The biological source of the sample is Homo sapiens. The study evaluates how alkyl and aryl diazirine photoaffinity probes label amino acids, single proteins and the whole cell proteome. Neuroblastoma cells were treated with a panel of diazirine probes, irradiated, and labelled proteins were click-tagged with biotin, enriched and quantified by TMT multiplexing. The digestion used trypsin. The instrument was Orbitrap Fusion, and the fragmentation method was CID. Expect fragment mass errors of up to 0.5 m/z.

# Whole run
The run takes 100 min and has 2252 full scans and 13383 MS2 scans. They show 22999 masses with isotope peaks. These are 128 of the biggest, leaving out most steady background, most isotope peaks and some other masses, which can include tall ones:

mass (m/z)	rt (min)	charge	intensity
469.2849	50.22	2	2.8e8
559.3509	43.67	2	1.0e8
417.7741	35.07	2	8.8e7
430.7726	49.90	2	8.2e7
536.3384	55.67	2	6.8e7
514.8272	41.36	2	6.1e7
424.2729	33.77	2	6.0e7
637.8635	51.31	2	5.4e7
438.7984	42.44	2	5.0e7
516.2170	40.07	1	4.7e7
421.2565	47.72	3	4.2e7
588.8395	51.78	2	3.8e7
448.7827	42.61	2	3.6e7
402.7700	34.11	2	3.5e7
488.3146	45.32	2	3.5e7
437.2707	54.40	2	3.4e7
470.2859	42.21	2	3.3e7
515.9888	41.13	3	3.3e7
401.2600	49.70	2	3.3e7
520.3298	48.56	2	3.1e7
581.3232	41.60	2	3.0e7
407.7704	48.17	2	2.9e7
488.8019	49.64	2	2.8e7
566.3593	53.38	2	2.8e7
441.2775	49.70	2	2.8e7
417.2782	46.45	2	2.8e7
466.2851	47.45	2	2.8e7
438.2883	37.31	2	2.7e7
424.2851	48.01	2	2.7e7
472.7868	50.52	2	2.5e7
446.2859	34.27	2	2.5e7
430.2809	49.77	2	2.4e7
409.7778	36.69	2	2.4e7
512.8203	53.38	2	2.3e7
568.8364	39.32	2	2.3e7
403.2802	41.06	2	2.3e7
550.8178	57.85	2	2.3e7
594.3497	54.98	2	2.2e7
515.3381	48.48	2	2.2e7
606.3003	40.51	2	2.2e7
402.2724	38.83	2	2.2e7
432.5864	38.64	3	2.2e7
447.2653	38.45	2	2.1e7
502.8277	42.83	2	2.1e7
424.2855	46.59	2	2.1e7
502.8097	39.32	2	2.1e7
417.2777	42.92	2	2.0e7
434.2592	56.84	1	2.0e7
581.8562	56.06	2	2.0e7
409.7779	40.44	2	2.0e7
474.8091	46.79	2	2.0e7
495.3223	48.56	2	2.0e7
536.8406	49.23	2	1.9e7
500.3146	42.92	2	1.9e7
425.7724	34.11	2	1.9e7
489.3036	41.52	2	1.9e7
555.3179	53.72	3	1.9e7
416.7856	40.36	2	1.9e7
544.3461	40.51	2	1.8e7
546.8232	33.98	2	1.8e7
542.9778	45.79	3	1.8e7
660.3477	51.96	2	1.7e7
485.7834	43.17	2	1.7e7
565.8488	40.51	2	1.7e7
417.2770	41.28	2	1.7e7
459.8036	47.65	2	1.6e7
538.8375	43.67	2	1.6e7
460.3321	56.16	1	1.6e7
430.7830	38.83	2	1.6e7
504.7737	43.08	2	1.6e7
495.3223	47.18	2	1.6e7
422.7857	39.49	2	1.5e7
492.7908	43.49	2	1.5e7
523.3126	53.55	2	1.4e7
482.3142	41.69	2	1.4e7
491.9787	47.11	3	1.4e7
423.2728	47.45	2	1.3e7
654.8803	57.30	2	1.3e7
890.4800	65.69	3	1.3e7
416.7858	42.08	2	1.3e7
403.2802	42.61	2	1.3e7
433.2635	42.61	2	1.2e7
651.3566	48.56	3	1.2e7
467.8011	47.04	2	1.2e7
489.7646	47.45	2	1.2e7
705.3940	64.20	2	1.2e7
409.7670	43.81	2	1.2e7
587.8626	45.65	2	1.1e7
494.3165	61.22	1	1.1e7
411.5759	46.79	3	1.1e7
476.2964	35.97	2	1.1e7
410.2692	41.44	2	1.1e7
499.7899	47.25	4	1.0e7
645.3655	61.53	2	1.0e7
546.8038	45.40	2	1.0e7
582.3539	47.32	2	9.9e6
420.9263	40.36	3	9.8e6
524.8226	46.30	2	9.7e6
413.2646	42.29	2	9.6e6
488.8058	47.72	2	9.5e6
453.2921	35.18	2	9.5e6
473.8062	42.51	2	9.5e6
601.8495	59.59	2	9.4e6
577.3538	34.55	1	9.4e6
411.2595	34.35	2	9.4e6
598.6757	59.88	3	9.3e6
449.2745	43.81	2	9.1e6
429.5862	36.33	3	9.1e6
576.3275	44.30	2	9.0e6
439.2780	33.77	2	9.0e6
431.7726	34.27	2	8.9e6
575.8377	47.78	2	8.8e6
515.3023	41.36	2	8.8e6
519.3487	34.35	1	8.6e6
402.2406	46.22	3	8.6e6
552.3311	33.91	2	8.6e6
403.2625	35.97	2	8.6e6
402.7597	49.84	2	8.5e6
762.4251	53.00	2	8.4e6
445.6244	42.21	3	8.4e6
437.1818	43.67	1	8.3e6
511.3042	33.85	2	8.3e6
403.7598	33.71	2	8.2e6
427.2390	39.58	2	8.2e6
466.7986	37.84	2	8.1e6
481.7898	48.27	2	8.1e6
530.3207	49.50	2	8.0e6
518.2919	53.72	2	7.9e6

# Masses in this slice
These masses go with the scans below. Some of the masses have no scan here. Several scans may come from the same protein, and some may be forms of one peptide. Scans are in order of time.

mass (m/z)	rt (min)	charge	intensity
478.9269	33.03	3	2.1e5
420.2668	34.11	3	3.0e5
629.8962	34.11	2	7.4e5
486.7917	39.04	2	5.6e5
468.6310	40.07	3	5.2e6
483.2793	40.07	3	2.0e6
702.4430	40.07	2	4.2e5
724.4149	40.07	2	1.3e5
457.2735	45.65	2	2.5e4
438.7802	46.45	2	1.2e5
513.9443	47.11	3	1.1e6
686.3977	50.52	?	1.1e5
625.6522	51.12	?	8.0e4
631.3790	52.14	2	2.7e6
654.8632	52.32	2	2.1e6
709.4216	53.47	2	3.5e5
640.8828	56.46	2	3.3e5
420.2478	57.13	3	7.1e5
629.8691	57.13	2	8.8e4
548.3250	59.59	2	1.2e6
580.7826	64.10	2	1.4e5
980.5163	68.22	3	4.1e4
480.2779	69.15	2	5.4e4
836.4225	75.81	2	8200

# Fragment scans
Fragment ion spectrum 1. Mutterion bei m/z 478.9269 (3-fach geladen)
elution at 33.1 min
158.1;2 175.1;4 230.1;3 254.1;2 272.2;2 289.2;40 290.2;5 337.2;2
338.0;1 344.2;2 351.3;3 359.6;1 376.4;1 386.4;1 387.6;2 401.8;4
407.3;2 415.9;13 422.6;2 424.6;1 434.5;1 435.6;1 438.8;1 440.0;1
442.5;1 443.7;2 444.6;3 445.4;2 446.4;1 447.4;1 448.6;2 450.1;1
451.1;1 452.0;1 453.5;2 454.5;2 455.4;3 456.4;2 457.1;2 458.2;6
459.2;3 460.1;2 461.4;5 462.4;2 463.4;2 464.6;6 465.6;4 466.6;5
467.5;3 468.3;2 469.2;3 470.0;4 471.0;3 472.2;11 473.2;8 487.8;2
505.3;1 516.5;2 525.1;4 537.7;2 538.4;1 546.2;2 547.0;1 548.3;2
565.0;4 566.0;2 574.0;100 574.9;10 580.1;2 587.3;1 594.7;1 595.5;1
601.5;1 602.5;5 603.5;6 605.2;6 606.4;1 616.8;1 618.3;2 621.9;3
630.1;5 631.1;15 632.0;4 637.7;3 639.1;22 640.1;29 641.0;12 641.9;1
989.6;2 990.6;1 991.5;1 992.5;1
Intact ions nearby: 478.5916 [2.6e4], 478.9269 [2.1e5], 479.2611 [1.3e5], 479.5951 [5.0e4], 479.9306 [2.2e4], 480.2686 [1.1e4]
Candidate: (tmt)-NK(tmt)EGSGDGGR [99%]
From: Threonine--tRNA ligase 1, cytoplasmic (TARS1, P26639)
Annotation: y1 (175.1) | y3 (289.2) | b2++ (351.3) | b3++ (415.9) | b5++ (487.8) | b6++ (516.5) | y9++ (546.2) | b7++ (574.0) | b8++ (602.5) | y7 (605.2) | b9++ (631.1)

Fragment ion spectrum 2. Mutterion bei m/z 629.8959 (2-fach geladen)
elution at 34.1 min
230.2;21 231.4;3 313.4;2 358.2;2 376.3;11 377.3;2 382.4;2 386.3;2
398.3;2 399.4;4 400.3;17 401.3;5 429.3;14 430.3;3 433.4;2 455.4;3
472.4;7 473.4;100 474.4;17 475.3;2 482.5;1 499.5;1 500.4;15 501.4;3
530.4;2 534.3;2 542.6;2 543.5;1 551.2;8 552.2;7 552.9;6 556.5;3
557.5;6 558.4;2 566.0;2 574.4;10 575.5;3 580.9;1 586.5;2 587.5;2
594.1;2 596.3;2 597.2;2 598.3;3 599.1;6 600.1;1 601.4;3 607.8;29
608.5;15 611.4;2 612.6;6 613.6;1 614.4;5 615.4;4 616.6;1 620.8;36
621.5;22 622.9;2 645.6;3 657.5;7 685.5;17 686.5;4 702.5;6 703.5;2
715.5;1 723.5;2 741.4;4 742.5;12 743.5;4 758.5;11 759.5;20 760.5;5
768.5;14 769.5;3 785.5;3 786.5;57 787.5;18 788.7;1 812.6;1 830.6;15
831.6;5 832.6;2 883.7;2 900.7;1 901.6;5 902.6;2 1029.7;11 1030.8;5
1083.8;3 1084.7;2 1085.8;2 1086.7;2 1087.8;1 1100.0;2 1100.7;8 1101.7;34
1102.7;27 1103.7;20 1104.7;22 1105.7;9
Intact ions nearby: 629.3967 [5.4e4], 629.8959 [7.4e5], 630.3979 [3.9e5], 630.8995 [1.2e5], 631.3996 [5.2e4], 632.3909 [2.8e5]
Candidate: K(tmt)AAGGATPK(tmt) [90%] / (tmt)-KAAGGATPK(tmt) [10%]
Too few site-determining ions to place the modification firmly.
From: Histone H1.2 (H1-2, P16403)
Annotation, taking the likeliest candidate: y1-H2O (358.2) | y1 (376.3) | y1 13C (377.3) | b2 (429.3) | b2 13C (430.3) | y2-H2O (455.4) | a3 (472.4) | y2 (473.4) | y2 13C (474.4) | b3 (500.4) | b3 13C (501.4) | y3-H2O (556.5) | y3 (574.4) | y3 13C (575.5) | b5-H2O (596.3) | b5 (614.4) | precursor-H2O++ (620.8) | y4 (645.6) | b6 (685.5) | b6 13C (686.5) | y5 (702.5) | y5 13C (703.5) | y6-H2O (741.4) | y6-NH3 (742.5) | y6-NH3 13C (743.5) | a7 (758.5) | y6 (759.5) | y6 13C (760.5) | b7-H2O (768.5) | b7 (786.5) | b7 13C (787.5) | y7 (830.6) | y7 13C (831.6) | y8 (901.6) | y8 13C (902.6)

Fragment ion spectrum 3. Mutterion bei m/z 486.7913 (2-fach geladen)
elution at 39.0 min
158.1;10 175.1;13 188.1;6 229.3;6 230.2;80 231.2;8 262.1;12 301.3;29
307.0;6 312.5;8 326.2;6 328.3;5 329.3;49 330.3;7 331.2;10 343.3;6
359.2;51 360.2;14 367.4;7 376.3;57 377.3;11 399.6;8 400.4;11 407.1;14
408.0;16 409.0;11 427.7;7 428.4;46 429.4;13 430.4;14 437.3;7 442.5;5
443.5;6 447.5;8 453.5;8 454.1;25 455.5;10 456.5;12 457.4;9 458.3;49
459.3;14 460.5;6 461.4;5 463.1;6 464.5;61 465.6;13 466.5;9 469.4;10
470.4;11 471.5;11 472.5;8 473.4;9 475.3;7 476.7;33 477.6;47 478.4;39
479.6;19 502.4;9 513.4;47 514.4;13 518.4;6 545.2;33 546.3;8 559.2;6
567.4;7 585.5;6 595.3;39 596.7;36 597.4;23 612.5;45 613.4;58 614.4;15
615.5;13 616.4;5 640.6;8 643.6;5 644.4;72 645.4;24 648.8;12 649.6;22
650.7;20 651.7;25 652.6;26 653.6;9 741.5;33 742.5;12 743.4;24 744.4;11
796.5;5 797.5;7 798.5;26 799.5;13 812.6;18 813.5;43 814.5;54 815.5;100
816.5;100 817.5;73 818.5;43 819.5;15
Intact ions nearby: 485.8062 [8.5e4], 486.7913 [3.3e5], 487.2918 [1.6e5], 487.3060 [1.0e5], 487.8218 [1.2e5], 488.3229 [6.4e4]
Candidate: (tmt)-VVGQQGR [45%] / none of these [55%]
From: Tripeptidyl-peptidase 1 (TPP1, O14773), if the peptide is right
Annotation: y1-NH3 (158.1) | y1 (175.1) | a1 (301.3) | b1 (329.3) | y3-NH3 (343.3) | y3 (360.2) | a2 (400.4) | b2 (428.4) | b2 13C (429.4) | precursor-H2O++ (477.6) | y5 (545.2) | y5 13C (546.3) | a4 (585.5) | b4 (613.4) | b4 13C (614.4) | y6 (644.4) | y6 13C (645.4) | b5 (741.5) | b5 13C (742.5) | b6 (798.5) | b6 13C (799.5)

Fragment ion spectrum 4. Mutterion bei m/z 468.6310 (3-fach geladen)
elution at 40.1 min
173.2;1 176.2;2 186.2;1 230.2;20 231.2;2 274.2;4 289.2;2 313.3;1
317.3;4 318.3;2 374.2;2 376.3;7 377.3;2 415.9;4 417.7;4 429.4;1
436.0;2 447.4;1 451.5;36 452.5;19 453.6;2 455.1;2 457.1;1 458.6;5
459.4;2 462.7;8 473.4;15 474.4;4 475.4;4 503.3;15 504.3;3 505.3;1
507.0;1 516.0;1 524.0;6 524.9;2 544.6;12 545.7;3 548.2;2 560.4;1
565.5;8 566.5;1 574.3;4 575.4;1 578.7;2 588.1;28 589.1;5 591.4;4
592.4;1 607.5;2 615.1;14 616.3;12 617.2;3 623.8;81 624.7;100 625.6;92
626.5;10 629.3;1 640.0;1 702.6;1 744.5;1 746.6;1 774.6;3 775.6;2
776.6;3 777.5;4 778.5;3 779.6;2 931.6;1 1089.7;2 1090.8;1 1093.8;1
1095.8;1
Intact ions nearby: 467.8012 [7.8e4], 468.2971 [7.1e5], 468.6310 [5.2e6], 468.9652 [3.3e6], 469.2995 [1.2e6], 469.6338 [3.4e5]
Candidate: (tmt)-SGEAK(tmt)PK(tmt) [90%]
From: Histone H1.2 (H1-2, P16403) (or a close relative)
Annotation: b1 (317.3) | b2 (374.2) | y1 (376.3) | y1 13C (377.3) | y3++ (415.9) | y4++ (451.5) | precursor-H2O+++ (462.7) | y2 (473.4) | y2 13C (474.4) | b3 (503.3) | b3 13C (504.3) | y6++ (544.6) | b4 (574.3) | b4 13C (575.4)

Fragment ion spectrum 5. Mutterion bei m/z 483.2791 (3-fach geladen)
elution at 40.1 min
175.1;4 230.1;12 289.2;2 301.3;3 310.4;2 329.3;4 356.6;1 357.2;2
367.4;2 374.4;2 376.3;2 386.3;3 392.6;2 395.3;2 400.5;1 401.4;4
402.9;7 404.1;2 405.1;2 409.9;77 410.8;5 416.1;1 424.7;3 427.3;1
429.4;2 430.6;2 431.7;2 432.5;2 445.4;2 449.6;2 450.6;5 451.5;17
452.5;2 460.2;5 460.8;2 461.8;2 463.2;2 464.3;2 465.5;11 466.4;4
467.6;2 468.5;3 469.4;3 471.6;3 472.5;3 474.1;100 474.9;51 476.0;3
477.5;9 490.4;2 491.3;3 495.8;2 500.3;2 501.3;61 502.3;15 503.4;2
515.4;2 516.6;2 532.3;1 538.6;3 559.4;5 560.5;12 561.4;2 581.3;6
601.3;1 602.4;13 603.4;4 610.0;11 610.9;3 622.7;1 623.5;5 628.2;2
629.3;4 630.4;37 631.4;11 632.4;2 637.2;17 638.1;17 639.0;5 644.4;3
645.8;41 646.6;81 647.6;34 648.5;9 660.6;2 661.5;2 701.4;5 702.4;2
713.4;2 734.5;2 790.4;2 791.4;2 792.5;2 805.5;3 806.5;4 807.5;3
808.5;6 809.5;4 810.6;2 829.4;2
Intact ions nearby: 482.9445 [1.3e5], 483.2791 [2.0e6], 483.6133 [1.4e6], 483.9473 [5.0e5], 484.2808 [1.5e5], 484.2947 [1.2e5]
Candidate: (tmt)-VGDEAQSK(tmt)R [99%]
From: Actin, cytoplasmic 2 (ACTG1, P63261) (or a close relative)
Annotation: y1 (175.1) | b1 (329.3) | b2 (386.3) | y5++ (409.9) | y6-H2O++ (465.5) | y6++ (474.1) | precursor-H2O+++ (477.5) | b3 (501.3) | b3 13C (502.3) | y8++ (560.5) | y3-NH3 (602.4) | y3-NH3 13C (603.4) | b4 (630.4) | b4 13C (631.4) | b8++ (637.2) | b5 (701.4) | b5 13C (702.4)

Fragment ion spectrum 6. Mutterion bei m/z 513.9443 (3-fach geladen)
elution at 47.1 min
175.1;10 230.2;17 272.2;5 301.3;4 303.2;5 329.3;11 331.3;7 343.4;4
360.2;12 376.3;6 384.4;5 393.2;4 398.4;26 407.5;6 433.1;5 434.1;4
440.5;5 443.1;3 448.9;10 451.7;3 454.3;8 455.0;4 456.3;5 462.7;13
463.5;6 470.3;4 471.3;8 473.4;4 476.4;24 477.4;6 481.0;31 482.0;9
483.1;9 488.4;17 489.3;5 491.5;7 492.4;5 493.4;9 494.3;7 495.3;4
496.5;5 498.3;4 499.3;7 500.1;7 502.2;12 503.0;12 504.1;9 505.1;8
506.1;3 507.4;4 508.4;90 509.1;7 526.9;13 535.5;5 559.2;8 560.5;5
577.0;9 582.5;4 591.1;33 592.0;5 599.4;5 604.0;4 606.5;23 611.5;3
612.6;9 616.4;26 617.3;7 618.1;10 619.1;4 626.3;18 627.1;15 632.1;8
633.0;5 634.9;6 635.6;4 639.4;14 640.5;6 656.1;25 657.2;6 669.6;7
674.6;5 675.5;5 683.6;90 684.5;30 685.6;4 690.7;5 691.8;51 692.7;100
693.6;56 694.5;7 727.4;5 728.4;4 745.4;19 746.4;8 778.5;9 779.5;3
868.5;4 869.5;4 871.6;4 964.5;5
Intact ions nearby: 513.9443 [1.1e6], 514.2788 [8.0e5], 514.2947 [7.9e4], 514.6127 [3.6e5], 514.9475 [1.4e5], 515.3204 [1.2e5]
Candidate: (tmt)-VFYREGAQANR [99%]
From: Methylcrotonoyl-CoA carboxylase subunit alpha, mitochondrial (MCCC1, Q96RQ3)
Annotation: y1 (175.1) | b1 (329.3) | y3 (360.2) | b4++ (398.4) | b5++ (462.7) | y4-H2O (470.3) | y4-NH3 (471.3) | b2 (476.4) | b2 13C (477.4) | y4 (488.4) | y4 13C (489.3) | b7++ (526.9) | y5 (559.2) | b8++ (591.1) | y10++ (606.5) | y6 (616.4) | y6 13C (617.3) | b9++ (626.3) | b3 (639.4) | b3 13C (640.5) | b10++ (683.6) | y7 (745.4) | y7 13C (746.4) | b4-NH3 (778.5) | b4-NH3 13C (779.5)

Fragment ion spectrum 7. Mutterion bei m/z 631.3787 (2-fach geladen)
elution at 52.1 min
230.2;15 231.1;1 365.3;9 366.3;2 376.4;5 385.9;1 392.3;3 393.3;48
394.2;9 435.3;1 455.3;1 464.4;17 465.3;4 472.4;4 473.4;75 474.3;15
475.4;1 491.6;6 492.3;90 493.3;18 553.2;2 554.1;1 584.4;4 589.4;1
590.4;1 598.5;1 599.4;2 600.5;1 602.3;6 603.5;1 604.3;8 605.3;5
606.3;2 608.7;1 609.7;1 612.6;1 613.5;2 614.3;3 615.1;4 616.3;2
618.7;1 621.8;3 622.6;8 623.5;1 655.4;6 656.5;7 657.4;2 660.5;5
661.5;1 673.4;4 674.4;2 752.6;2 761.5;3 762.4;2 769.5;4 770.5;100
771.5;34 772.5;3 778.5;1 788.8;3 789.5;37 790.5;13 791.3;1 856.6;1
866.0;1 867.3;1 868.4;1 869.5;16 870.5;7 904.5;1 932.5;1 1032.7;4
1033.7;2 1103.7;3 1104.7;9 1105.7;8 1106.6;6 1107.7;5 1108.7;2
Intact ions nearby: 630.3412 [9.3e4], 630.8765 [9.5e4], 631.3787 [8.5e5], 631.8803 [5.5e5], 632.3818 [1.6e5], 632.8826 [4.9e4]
Candidate: (tmt)-YVPAEPK(tmt) [99%]
From: Large ribosomal subunit protein uL30 (RPL7, P18124)
Annotation: a1 (365.3) | y1 (376.4) | b1 (393.3) | b1 13C (394.2) | a2 (464.4) | y2 (473.4) | b2 (492.3) | b2 13C (493.3) | y3-H2O (584.4) | y3 (602.3) | precursor-H2O++ (622.6) | y4-H2O (655.4) | y4-NH3 (656.5) | y4-NH3 13C (657.4) | b4 (660.5) | b4 13C (661.5) | y4 (673.4) | y4 13C (674.4) | a5 (761.5) | y5 (770.5) | y5 13C (771.5) | b5 (789.5) | b5 13C (790.5) | y6 (869.5) | y6 13C (870.5)

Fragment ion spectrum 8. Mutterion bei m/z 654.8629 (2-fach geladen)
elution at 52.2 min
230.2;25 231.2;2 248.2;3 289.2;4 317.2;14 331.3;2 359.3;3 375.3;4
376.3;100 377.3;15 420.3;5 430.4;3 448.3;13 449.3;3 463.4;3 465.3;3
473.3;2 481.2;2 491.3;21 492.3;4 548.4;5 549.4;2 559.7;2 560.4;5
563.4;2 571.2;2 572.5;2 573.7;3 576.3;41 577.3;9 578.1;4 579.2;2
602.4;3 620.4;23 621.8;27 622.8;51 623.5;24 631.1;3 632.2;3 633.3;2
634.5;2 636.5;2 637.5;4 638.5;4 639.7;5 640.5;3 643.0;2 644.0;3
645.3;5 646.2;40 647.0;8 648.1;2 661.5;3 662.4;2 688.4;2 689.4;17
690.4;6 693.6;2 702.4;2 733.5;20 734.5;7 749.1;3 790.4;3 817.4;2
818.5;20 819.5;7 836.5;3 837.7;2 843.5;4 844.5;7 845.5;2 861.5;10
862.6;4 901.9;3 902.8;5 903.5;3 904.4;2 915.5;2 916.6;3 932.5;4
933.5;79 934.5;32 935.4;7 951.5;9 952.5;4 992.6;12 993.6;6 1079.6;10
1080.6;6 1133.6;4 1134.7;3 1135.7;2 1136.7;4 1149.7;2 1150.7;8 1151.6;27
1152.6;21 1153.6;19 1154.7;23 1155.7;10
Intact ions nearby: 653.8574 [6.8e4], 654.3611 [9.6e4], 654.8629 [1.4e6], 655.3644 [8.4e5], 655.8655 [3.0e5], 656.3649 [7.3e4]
Candidate: (tmt)-SMQIEDK(tmt) [99%]
From: Methylcrotonoyl-CoA carboxylase subunit alpha, mitochondrial (MCCC1, Q96RQ3)
Annotation: a1 (289.2) | b1 (317.2) | y1-NH3 (359.3) | y1 (376.3) | y1 13C (377.3) | a2 (420.3) | b2-H2O (430.4) | b2 (448.3) | b2 13C (449.3) | y2-H2O (473.3) | y2 (491.3) | y2 13C (492.3) | a3 (548.4) | b3 (576.3) | b3 13C (577.3) | y3-H2O (602.4) | y3 (620.4) | precursor-H2O++ (646.2) | a4 (661.5) | b4 (689.4) | b4 13C (690.4) | y4 (733.5) | y4 13C (734.5) | b5 (818.5) | b5 13C (819.5) | y5-H2O (843.5) | y5-NH3 (844.5) | y5-NH3 13C (845.5) | y5 (861.5) | y5 13C (862.6) | b6-H2O (915.5) | b6 (933.5) | b6 13C (934.5) | y6 (992.6) | y6 13C (993.6)

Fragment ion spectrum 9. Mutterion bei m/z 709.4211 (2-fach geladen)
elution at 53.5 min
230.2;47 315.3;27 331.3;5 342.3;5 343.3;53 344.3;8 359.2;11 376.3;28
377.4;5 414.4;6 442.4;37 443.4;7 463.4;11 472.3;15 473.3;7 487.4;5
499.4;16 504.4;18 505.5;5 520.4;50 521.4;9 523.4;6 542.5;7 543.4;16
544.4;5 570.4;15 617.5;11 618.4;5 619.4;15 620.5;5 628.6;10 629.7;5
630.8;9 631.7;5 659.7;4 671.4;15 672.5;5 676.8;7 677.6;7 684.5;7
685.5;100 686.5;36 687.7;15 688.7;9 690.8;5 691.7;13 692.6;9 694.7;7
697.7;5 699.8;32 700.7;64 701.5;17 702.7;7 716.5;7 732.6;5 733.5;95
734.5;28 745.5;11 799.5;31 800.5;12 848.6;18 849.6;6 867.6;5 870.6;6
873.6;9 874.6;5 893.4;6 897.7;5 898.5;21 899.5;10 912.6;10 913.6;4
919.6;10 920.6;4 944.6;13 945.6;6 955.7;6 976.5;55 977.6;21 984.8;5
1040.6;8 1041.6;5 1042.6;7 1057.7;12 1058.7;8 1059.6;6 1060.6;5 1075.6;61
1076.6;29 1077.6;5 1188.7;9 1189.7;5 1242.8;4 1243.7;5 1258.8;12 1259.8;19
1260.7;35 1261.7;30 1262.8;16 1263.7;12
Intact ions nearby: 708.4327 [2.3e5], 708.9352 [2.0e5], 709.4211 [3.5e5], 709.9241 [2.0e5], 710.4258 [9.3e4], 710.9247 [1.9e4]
Candidate: (tmt)-IVGADNVGSK(tmt) [99%]
From: Putative ribosomal protein uL10-like (RPLP0P6, Q8NHW5) (or a close relative)
Annotation: a1 (315.3) | b1 (343.3) | y1 (376.3) | y1 13C (377.4) | a2 (414.4) | b2 (442.4) | b2 13C (443.4) | y2 (463.4) | b3 (499.4) | y3 (520.4) | y3 13C (521.4) | a4 (542.5) | b4 (570.4) | y4 (619.4) | y4 13C (620.5) | b5 (685.5) | b5 13C (686.5) | precursor-H2O++ (700.7) | y5-NH3 (716.5) | y5 (733.5) | y5 13C (734.5) | b6 (799.5) | b6 13C (800.5) | y6 (848.6) | y6 13C (849.6) | b7 (898.5) | b7 13C (899.5) | y7 (919.6) | y7 13C (920.6) | b8 (955.7) | y8 (976.5) | y8 13C (977.6) | b9 (1042.6) | y9-H2O (1057.7) | y9 (1075.6) | y9 13C (1076.6)

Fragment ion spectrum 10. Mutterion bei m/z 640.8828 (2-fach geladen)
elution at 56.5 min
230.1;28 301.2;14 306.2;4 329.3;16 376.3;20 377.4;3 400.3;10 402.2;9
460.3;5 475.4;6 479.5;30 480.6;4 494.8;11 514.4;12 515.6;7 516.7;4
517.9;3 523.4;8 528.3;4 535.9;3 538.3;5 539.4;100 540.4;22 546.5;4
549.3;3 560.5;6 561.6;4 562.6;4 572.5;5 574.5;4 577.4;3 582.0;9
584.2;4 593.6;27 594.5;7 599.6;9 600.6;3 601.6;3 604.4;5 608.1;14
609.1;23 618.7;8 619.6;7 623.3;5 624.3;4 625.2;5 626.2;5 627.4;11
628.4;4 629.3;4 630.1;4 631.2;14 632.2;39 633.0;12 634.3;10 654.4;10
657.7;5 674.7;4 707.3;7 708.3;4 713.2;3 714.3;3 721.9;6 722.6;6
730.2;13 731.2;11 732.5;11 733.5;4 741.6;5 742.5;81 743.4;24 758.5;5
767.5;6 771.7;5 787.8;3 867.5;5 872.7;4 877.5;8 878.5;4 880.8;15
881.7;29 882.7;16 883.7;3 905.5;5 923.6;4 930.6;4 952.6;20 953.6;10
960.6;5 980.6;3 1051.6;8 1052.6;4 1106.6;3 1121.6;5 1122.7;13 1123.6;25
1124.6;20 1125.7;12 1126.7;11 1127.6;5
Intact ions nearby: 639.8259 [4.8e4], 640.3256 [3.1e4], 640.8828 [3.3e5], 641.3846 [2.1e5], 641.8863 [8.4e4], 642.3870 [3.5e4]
Candidate: (tmt)-VANLDYK(tmt) [99%]
From: Heterogeneous nuclear ribonucleoprotein M (HNRNPM, P52272)
Annotation: a1 (301.2) | b1 (329.3) | y1 (376.3) | y1 13C (377.4) | b2 (400.3) | b3 (514.4) | y2 (539.4) | y2 13C (540.4) | b4 (627.4) | b4 13C (628.4) | precursor-H2O++ (632.2) | y3 (654.4) | b5 (742.5) | b5 13C (743.4) | y4 (767.5) | a6 (877.5) | b6 (905.5) | y6 (952.6) | y6 13C (953.6)

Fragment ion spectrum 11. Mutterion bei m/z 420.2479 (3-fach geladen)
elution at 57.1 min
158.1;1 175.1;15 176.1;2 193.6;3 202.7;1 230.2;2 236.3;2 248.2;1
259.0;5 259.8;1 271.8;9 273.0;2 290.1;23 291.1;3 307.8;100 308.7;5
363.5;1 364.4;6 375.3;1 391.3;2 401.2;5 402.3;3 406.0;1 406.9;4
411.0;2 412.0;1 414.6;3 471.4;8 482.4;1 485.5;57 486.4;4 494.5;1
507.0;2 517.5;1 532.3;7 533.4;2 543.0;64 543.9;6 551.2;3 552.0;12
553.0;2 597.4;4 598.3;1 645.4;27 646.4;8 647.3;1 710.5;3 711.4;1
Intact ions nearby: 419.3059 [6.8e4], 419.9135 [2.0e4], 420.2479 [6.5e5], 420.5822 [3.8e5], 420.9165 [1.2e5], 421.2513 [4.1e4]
Candidate: (tmt)-GVSAVVVGADR [90%]
From: Methylthioribose-1-phosphate isomerase (MRI1, Q9BV20)
Annotation: y1 (175.1) | y2 (290.1) | y4-NH3 (401.2) | b9++ (485.5) | b10++ (543.0)

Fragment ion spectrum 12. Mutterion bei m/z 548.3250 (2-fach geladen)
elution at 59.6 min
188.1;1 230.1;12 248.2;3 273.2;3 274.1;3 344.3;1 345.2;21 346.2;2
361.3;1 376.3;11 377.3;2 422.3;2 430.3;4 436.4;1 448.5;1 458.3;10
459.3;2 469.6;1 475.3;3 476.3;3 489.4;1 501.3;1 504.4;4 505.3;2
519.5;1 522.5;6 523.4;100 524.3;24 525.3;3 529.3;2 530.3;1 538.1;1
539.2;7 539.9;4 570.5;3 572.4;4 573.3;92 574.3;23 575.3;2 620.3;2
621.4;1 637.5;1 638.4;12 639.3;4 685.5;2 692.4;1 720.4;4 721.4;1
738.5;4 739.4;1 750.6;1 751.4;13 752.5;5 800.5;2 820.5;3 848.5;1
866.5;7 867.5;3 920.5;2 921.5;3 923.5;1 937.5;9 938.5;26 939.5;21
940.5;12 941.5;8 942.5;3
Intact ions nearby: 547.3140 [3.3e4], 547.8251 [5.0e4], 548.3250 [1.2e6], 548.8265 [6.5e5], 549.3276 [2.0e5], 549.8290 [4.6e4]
Candidate: (tmt)-DLNIHVR [98%]
From: Coiled-coil domain-containing protein 14 (CCDC14, Q49A88)
Annotation: y2 (274.1) | b1 (345.2) | y6++ (376.3) | a2 (430.3) | b2 (458.3) | b2 13C (459.3) | y4 (524.3) | y4 13C (525.3) | b3 (572.4) | y5 (638.4) | y5 13C (639.3) | b4 (685.5) | y6 (751.4) | y6 13C (752.5) | b6 (921.5)

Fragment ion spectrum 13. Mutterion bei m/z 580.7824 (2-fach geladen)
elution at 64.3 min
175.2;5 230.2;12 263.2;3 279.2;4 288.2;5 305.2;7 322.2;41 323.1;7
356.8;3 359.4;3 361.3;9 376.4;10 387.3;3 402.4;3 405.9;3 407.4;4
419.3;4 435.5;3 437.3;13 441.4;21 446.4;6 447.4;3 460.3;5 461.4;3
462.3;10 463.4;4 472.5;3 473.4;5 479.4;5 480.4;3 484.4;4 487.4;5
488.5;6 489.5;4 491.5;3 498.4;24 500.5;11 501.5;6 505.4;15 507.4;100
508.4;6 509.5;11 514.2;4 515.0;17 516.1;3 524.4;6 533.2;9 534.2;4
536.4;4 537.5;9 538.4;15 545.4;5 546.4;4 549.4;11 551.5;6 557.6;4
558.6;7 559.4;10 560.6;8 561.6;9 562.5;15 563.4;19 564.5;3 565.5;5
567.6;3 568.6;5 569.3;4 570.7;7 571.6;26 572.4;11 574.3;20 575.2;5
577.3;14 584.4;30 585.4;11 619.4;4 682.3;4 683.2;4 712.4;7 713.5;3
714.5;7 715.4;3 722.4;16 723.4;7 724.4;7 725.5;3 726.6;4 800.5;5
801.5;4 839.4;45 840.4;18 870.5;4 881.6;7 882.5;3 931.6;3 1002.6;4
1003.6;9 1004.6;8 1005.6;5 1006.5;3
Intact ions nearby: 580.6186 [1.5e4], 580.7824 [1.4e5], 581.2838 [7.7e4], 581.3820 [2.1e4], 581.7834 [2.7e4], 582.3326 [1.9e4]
Candidate: (tmt)-MTDFDRF [98%]
From: Large ribosomal subunit protein eL14 (RPL14, P50914)
Annotation: y2-NH3 (305.2) | y2 (322.2) | b1 (361.3) | y3-H2O (419.3) | y3 (437.3) | b2 (462.3) | b2 13C (463.4) | b6++ (498.4) | a3 (549.4) | b3-H2O (559.4) | precursor-H2O++ (571.6) | b3 (577.3) | y4 (584.4) | y4 13C (585.4) | b4 (724.4) | b4 13C (725.5) | y6 (800.5) | b5 (839.4) | b5 13C (840.4)

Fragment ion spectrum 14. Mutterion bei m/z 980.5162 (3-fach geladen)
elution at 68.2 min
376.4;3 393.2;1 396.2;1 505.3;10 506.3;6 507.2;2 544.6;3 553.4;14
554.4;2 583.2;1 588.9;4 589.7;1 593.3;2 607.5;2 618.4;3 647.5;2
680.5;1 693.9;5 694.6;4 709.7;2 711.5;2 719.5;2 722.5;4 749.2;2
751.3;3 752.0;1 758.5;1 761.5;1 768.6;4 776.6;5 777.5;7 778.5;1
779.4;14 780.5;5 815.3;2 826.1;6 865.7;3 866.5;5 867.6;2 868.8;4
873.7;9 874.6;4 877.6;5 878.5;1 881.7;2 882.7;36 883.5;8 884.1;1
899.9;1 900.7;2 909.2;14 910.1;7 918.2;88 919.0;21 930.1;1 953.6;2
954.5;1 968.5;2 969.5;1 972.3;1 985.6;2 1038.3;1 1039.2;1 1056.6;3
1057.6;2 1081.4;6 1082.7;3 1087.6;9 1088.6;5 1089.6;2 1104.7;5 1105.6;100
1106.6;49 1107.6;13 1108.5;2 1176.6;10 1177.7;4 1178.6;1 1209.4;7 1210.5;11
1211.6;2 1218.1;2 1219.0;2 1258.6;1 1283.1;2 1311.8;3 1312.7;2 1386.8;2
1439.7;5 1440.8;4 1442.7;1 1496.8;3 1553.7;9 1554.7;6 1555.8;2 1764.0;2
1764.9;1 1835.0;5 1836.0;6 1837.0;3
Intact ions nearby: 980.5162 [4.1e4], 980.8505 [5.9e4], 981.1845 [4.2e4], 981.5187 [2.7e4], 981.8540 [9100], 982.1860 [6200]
Candidate: (tmt)-YLSSVSSQETQGGPLAPMTGTIEK(tmt) [99%]
From: Methylcrotonoyl-CoA carboxylase subunit alpha, mitochondrial (MCCC1, Q96RQ3)
Annotation: y1 (376.4) | y2 (505.3) | y8++ (553.4) | y9++ (588.9) | b3 (593.3) | y3 (618.4) | y11++ (693.9) | y12++ (722.5) | y5 (776.6) | b13++ (777.5) | b5 (779.4) | b5 13C (780.5) | y15++ (865.7) | b6 (866.5) | b6 13C (867.6) | b15-H2O++ (873.7) | y6 (877.6) | y6 13C (878.5) | b15++ (882.7) | b16-H2O++ (909.2) | b16++ (918.2) | b8 (1081.4) | y8-H2O (1087.6) | y8 (1105.6) | y8 13C (1106.6) | y9 (1176.6) | y9 13C (1177.7) | b9 (1210.5) | b9 13C (1211.6) | y11 (1386.8) | b11 (1439.7) | b11 13C (1440.8) | b12 (1496.8) | b13 (1553.7) | b13 13C (1554.7) | b16 (1835.0) | b16 13C (1836.0)

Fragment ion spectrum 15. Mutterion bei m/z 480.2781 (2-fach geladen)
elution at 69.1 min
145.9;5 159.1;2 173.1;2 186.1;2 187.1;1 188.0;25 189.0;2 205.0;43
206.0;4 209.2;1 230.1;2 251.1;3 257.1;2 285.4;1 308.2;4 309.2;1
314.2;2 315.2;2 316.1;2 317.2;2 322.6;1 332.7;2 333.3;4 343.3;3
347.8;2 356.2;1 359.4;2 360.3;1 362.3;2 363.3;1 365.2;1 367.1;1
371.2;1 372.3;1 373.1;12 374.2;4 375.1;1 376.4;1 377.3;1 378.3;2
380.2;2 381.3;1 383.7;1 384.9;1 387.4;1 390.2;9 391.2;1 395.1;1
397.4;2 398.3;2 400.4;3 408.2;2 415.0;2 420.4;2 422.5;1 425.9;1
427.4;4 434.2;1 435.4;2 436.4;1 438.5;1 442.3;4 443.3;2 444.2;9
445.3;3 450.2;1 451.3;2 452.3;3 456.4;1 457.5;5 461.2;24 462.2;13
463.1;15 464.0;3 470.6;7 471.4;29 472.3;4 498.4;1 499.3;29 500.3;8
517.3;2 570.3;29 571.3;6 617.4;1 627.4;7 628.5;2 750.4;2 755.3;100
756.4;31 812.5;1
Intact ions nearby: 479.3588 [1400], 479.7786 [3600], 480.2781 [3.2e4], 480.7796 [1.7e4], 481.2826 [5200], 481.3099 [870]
Candidate: (tmt)-LGVAGQW [99%]
From: Ubiquitin carboxyl-terminal hydrolase isozyme L1 (UCHL1, P09936)
Annotation: y1 (205.0) | b1 (343.3) | y3-NH3 (373.1) | y3-NH3 13C (374.2) | y3 (390.2) | y3 13C (391.2) | b2 (400.4) | y4-NH3 (444.2) | y4-NH3 13C (445.3) | y4 (461.2) | precursor-H2O++ (471.4) | b3 (499.3) | b3 13C (500.3) | b4 (570.3) | b4 13C (571.3) | b5 (627.4) | b5 13C (628.5) | b6 (755.3) | b6 13C (756.4)

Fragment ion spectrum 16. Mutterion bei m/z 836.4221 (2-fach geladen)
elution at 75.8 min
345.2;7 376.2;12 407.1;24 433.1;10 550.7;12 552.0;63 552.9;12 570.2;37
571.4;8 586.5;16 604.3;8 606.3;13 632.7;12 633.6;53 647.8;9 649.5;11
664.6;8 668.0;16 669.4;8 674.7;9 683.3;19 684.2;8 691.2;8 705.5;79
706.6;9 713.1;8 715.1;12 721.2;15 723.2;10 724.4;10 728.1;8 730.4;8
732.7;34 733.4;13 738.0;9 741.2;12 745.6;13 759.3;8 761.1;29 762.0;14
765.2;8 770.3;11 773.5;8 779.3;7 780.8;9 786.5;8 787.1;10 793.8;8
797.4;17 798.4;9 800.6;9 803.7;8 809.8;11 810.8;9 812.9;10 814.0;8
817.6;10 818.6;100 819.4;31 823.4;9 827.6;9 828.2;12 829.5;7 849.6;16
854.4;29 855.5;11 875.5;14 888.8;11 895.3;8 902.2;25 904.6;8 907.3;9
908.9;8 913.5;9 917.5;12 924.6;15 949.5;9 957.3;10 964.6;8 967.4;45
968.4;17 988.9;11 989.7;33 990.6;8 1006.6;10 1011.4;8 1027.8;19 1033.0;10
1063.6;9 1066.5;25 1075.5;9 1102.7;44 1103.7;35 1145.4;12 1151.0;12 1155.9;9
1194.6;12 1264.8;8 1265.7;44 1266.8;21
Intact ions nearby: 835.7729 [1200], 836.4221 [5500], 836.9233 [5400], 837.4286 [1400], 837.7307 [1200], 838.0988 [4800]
Candidate: (tmt)-TFQVLGNLYSEGD [99%]
From: Methylcrotonoyl-CoA carboxylase subunit alpha, mitochondrial (MCCC1, Q96RQ3)
Annotation: y4 (407.1) | y5 (570.2) | b3 (606.3) | y6 (683.3) | y6 13C (684.2) | b4 (705.5) | b4 13C (706.6) | y7-H2O (779.3) | y7 (797.4) | y7 13C (798.4) | b5-H2O (800.6) | b5 (818.6) | b5 13C (819.4) | precursor-H2O++ (827.6) | y8 (854.4) | y8 13C (855.5) | b6 (875.5) | y9 (967.4) | y9 13C (968.4) | b7 (989.7) | b7 13C (990.6) | y10 (1066.5) | b8 (1102.7) | b8 13C (1103.7) | y11 (1194.6) | b9 (1265.7) | b9 13C (1266.8)

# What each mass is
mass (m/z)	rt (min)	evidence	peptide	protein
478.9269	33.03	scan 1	(tmt)-NK(tmt)EGSGDGGR	TARS1
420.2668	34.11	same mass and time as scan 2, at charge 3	K(tmt)AAGGATPK(tmt) (site uncertain)	H1-2
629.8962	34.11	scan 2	K(tmt)AAGGATPK(tmt) (site uncertain)	H1-2
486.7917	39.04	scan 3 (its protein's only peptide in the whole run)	(tmt)-VVGQQGR (only a guess)	TPP1, if the peptide is right (rests on one peptide)
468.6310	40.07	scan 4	(tmt)-SGEAK(tmt)PK(tmt)	H1-2 (or a close relative)
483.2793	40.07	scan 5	(tmt)-VGDEAQSK(tmt)R	ACTG1 (or a close relative)
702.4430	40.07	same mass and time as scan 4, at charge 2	(tmt)-SGEAK(tmt)PK(tmt)	H1-2 (or a close relative)
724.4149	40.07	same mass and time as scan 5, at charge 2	(tmt)-VGDEAQSK(tmt)R	ACTG1 (or a close relative)
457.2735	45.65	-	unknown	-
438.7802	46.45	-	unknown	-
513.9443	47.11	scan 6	(tmt)-VFYREGAQANR	MCCC1
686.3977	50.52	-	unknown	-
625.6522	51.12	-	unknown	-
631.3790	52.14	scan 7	(tmt)-YVPAEPK(tmt)	RPL7
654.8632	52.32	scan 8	(tmt)-SMQIEDK(tmt)	MCCC1
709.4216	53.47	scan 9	(tmt)-IVGADNVGSK(tmt)	RPLP0P6 (or a close relative)
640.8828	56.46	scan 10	(tmt)-VANLDYK(tmt)	HNRNPM
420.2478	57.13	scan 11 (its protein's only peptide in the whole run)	(tmt)-GVSAVVVGADR	MRI1 (rests on one peptide)
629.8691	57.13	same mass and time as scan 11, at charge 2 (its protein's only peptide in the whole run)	(tmt)-GVSAVVVGADR	MRI1 (rests on one peptide)
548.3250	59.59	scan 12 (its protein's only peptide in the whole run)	(tmt)-DLNIHVR	CCDC14 (rests on one peptide)
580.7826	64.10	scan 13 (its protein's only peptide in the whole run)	(tmt)-MTDFDRF	RPL14 (rests on one peptide)
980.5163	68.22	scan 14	(tmt)-YLSSVSSQETQGGPLAPMTGTIEK(tmt)	MCCC1
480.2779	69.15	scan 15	(tmt)-LGVAGQW	UCHL1
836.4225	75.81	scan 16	(tmt)-TFQVLGNLYSEGD	MCCC1

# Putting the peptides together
- Scans 2 and 4: 2 peptides of Histone H1.2 (H1-2, P16403). These scans cover residues 113-119 and 140-148 of its 213 residues. 1 of the peptides could also come from a close relative.
- Scans 6, 8, 14 and 16: 4 peptides of Methylcrotonoyl-CoA carboxylase subunit alpha, mitochondrial (MCCC1, Q96RQ3). These scans cover residues 575-594, 636-659 and 697-707 of its 725 residues.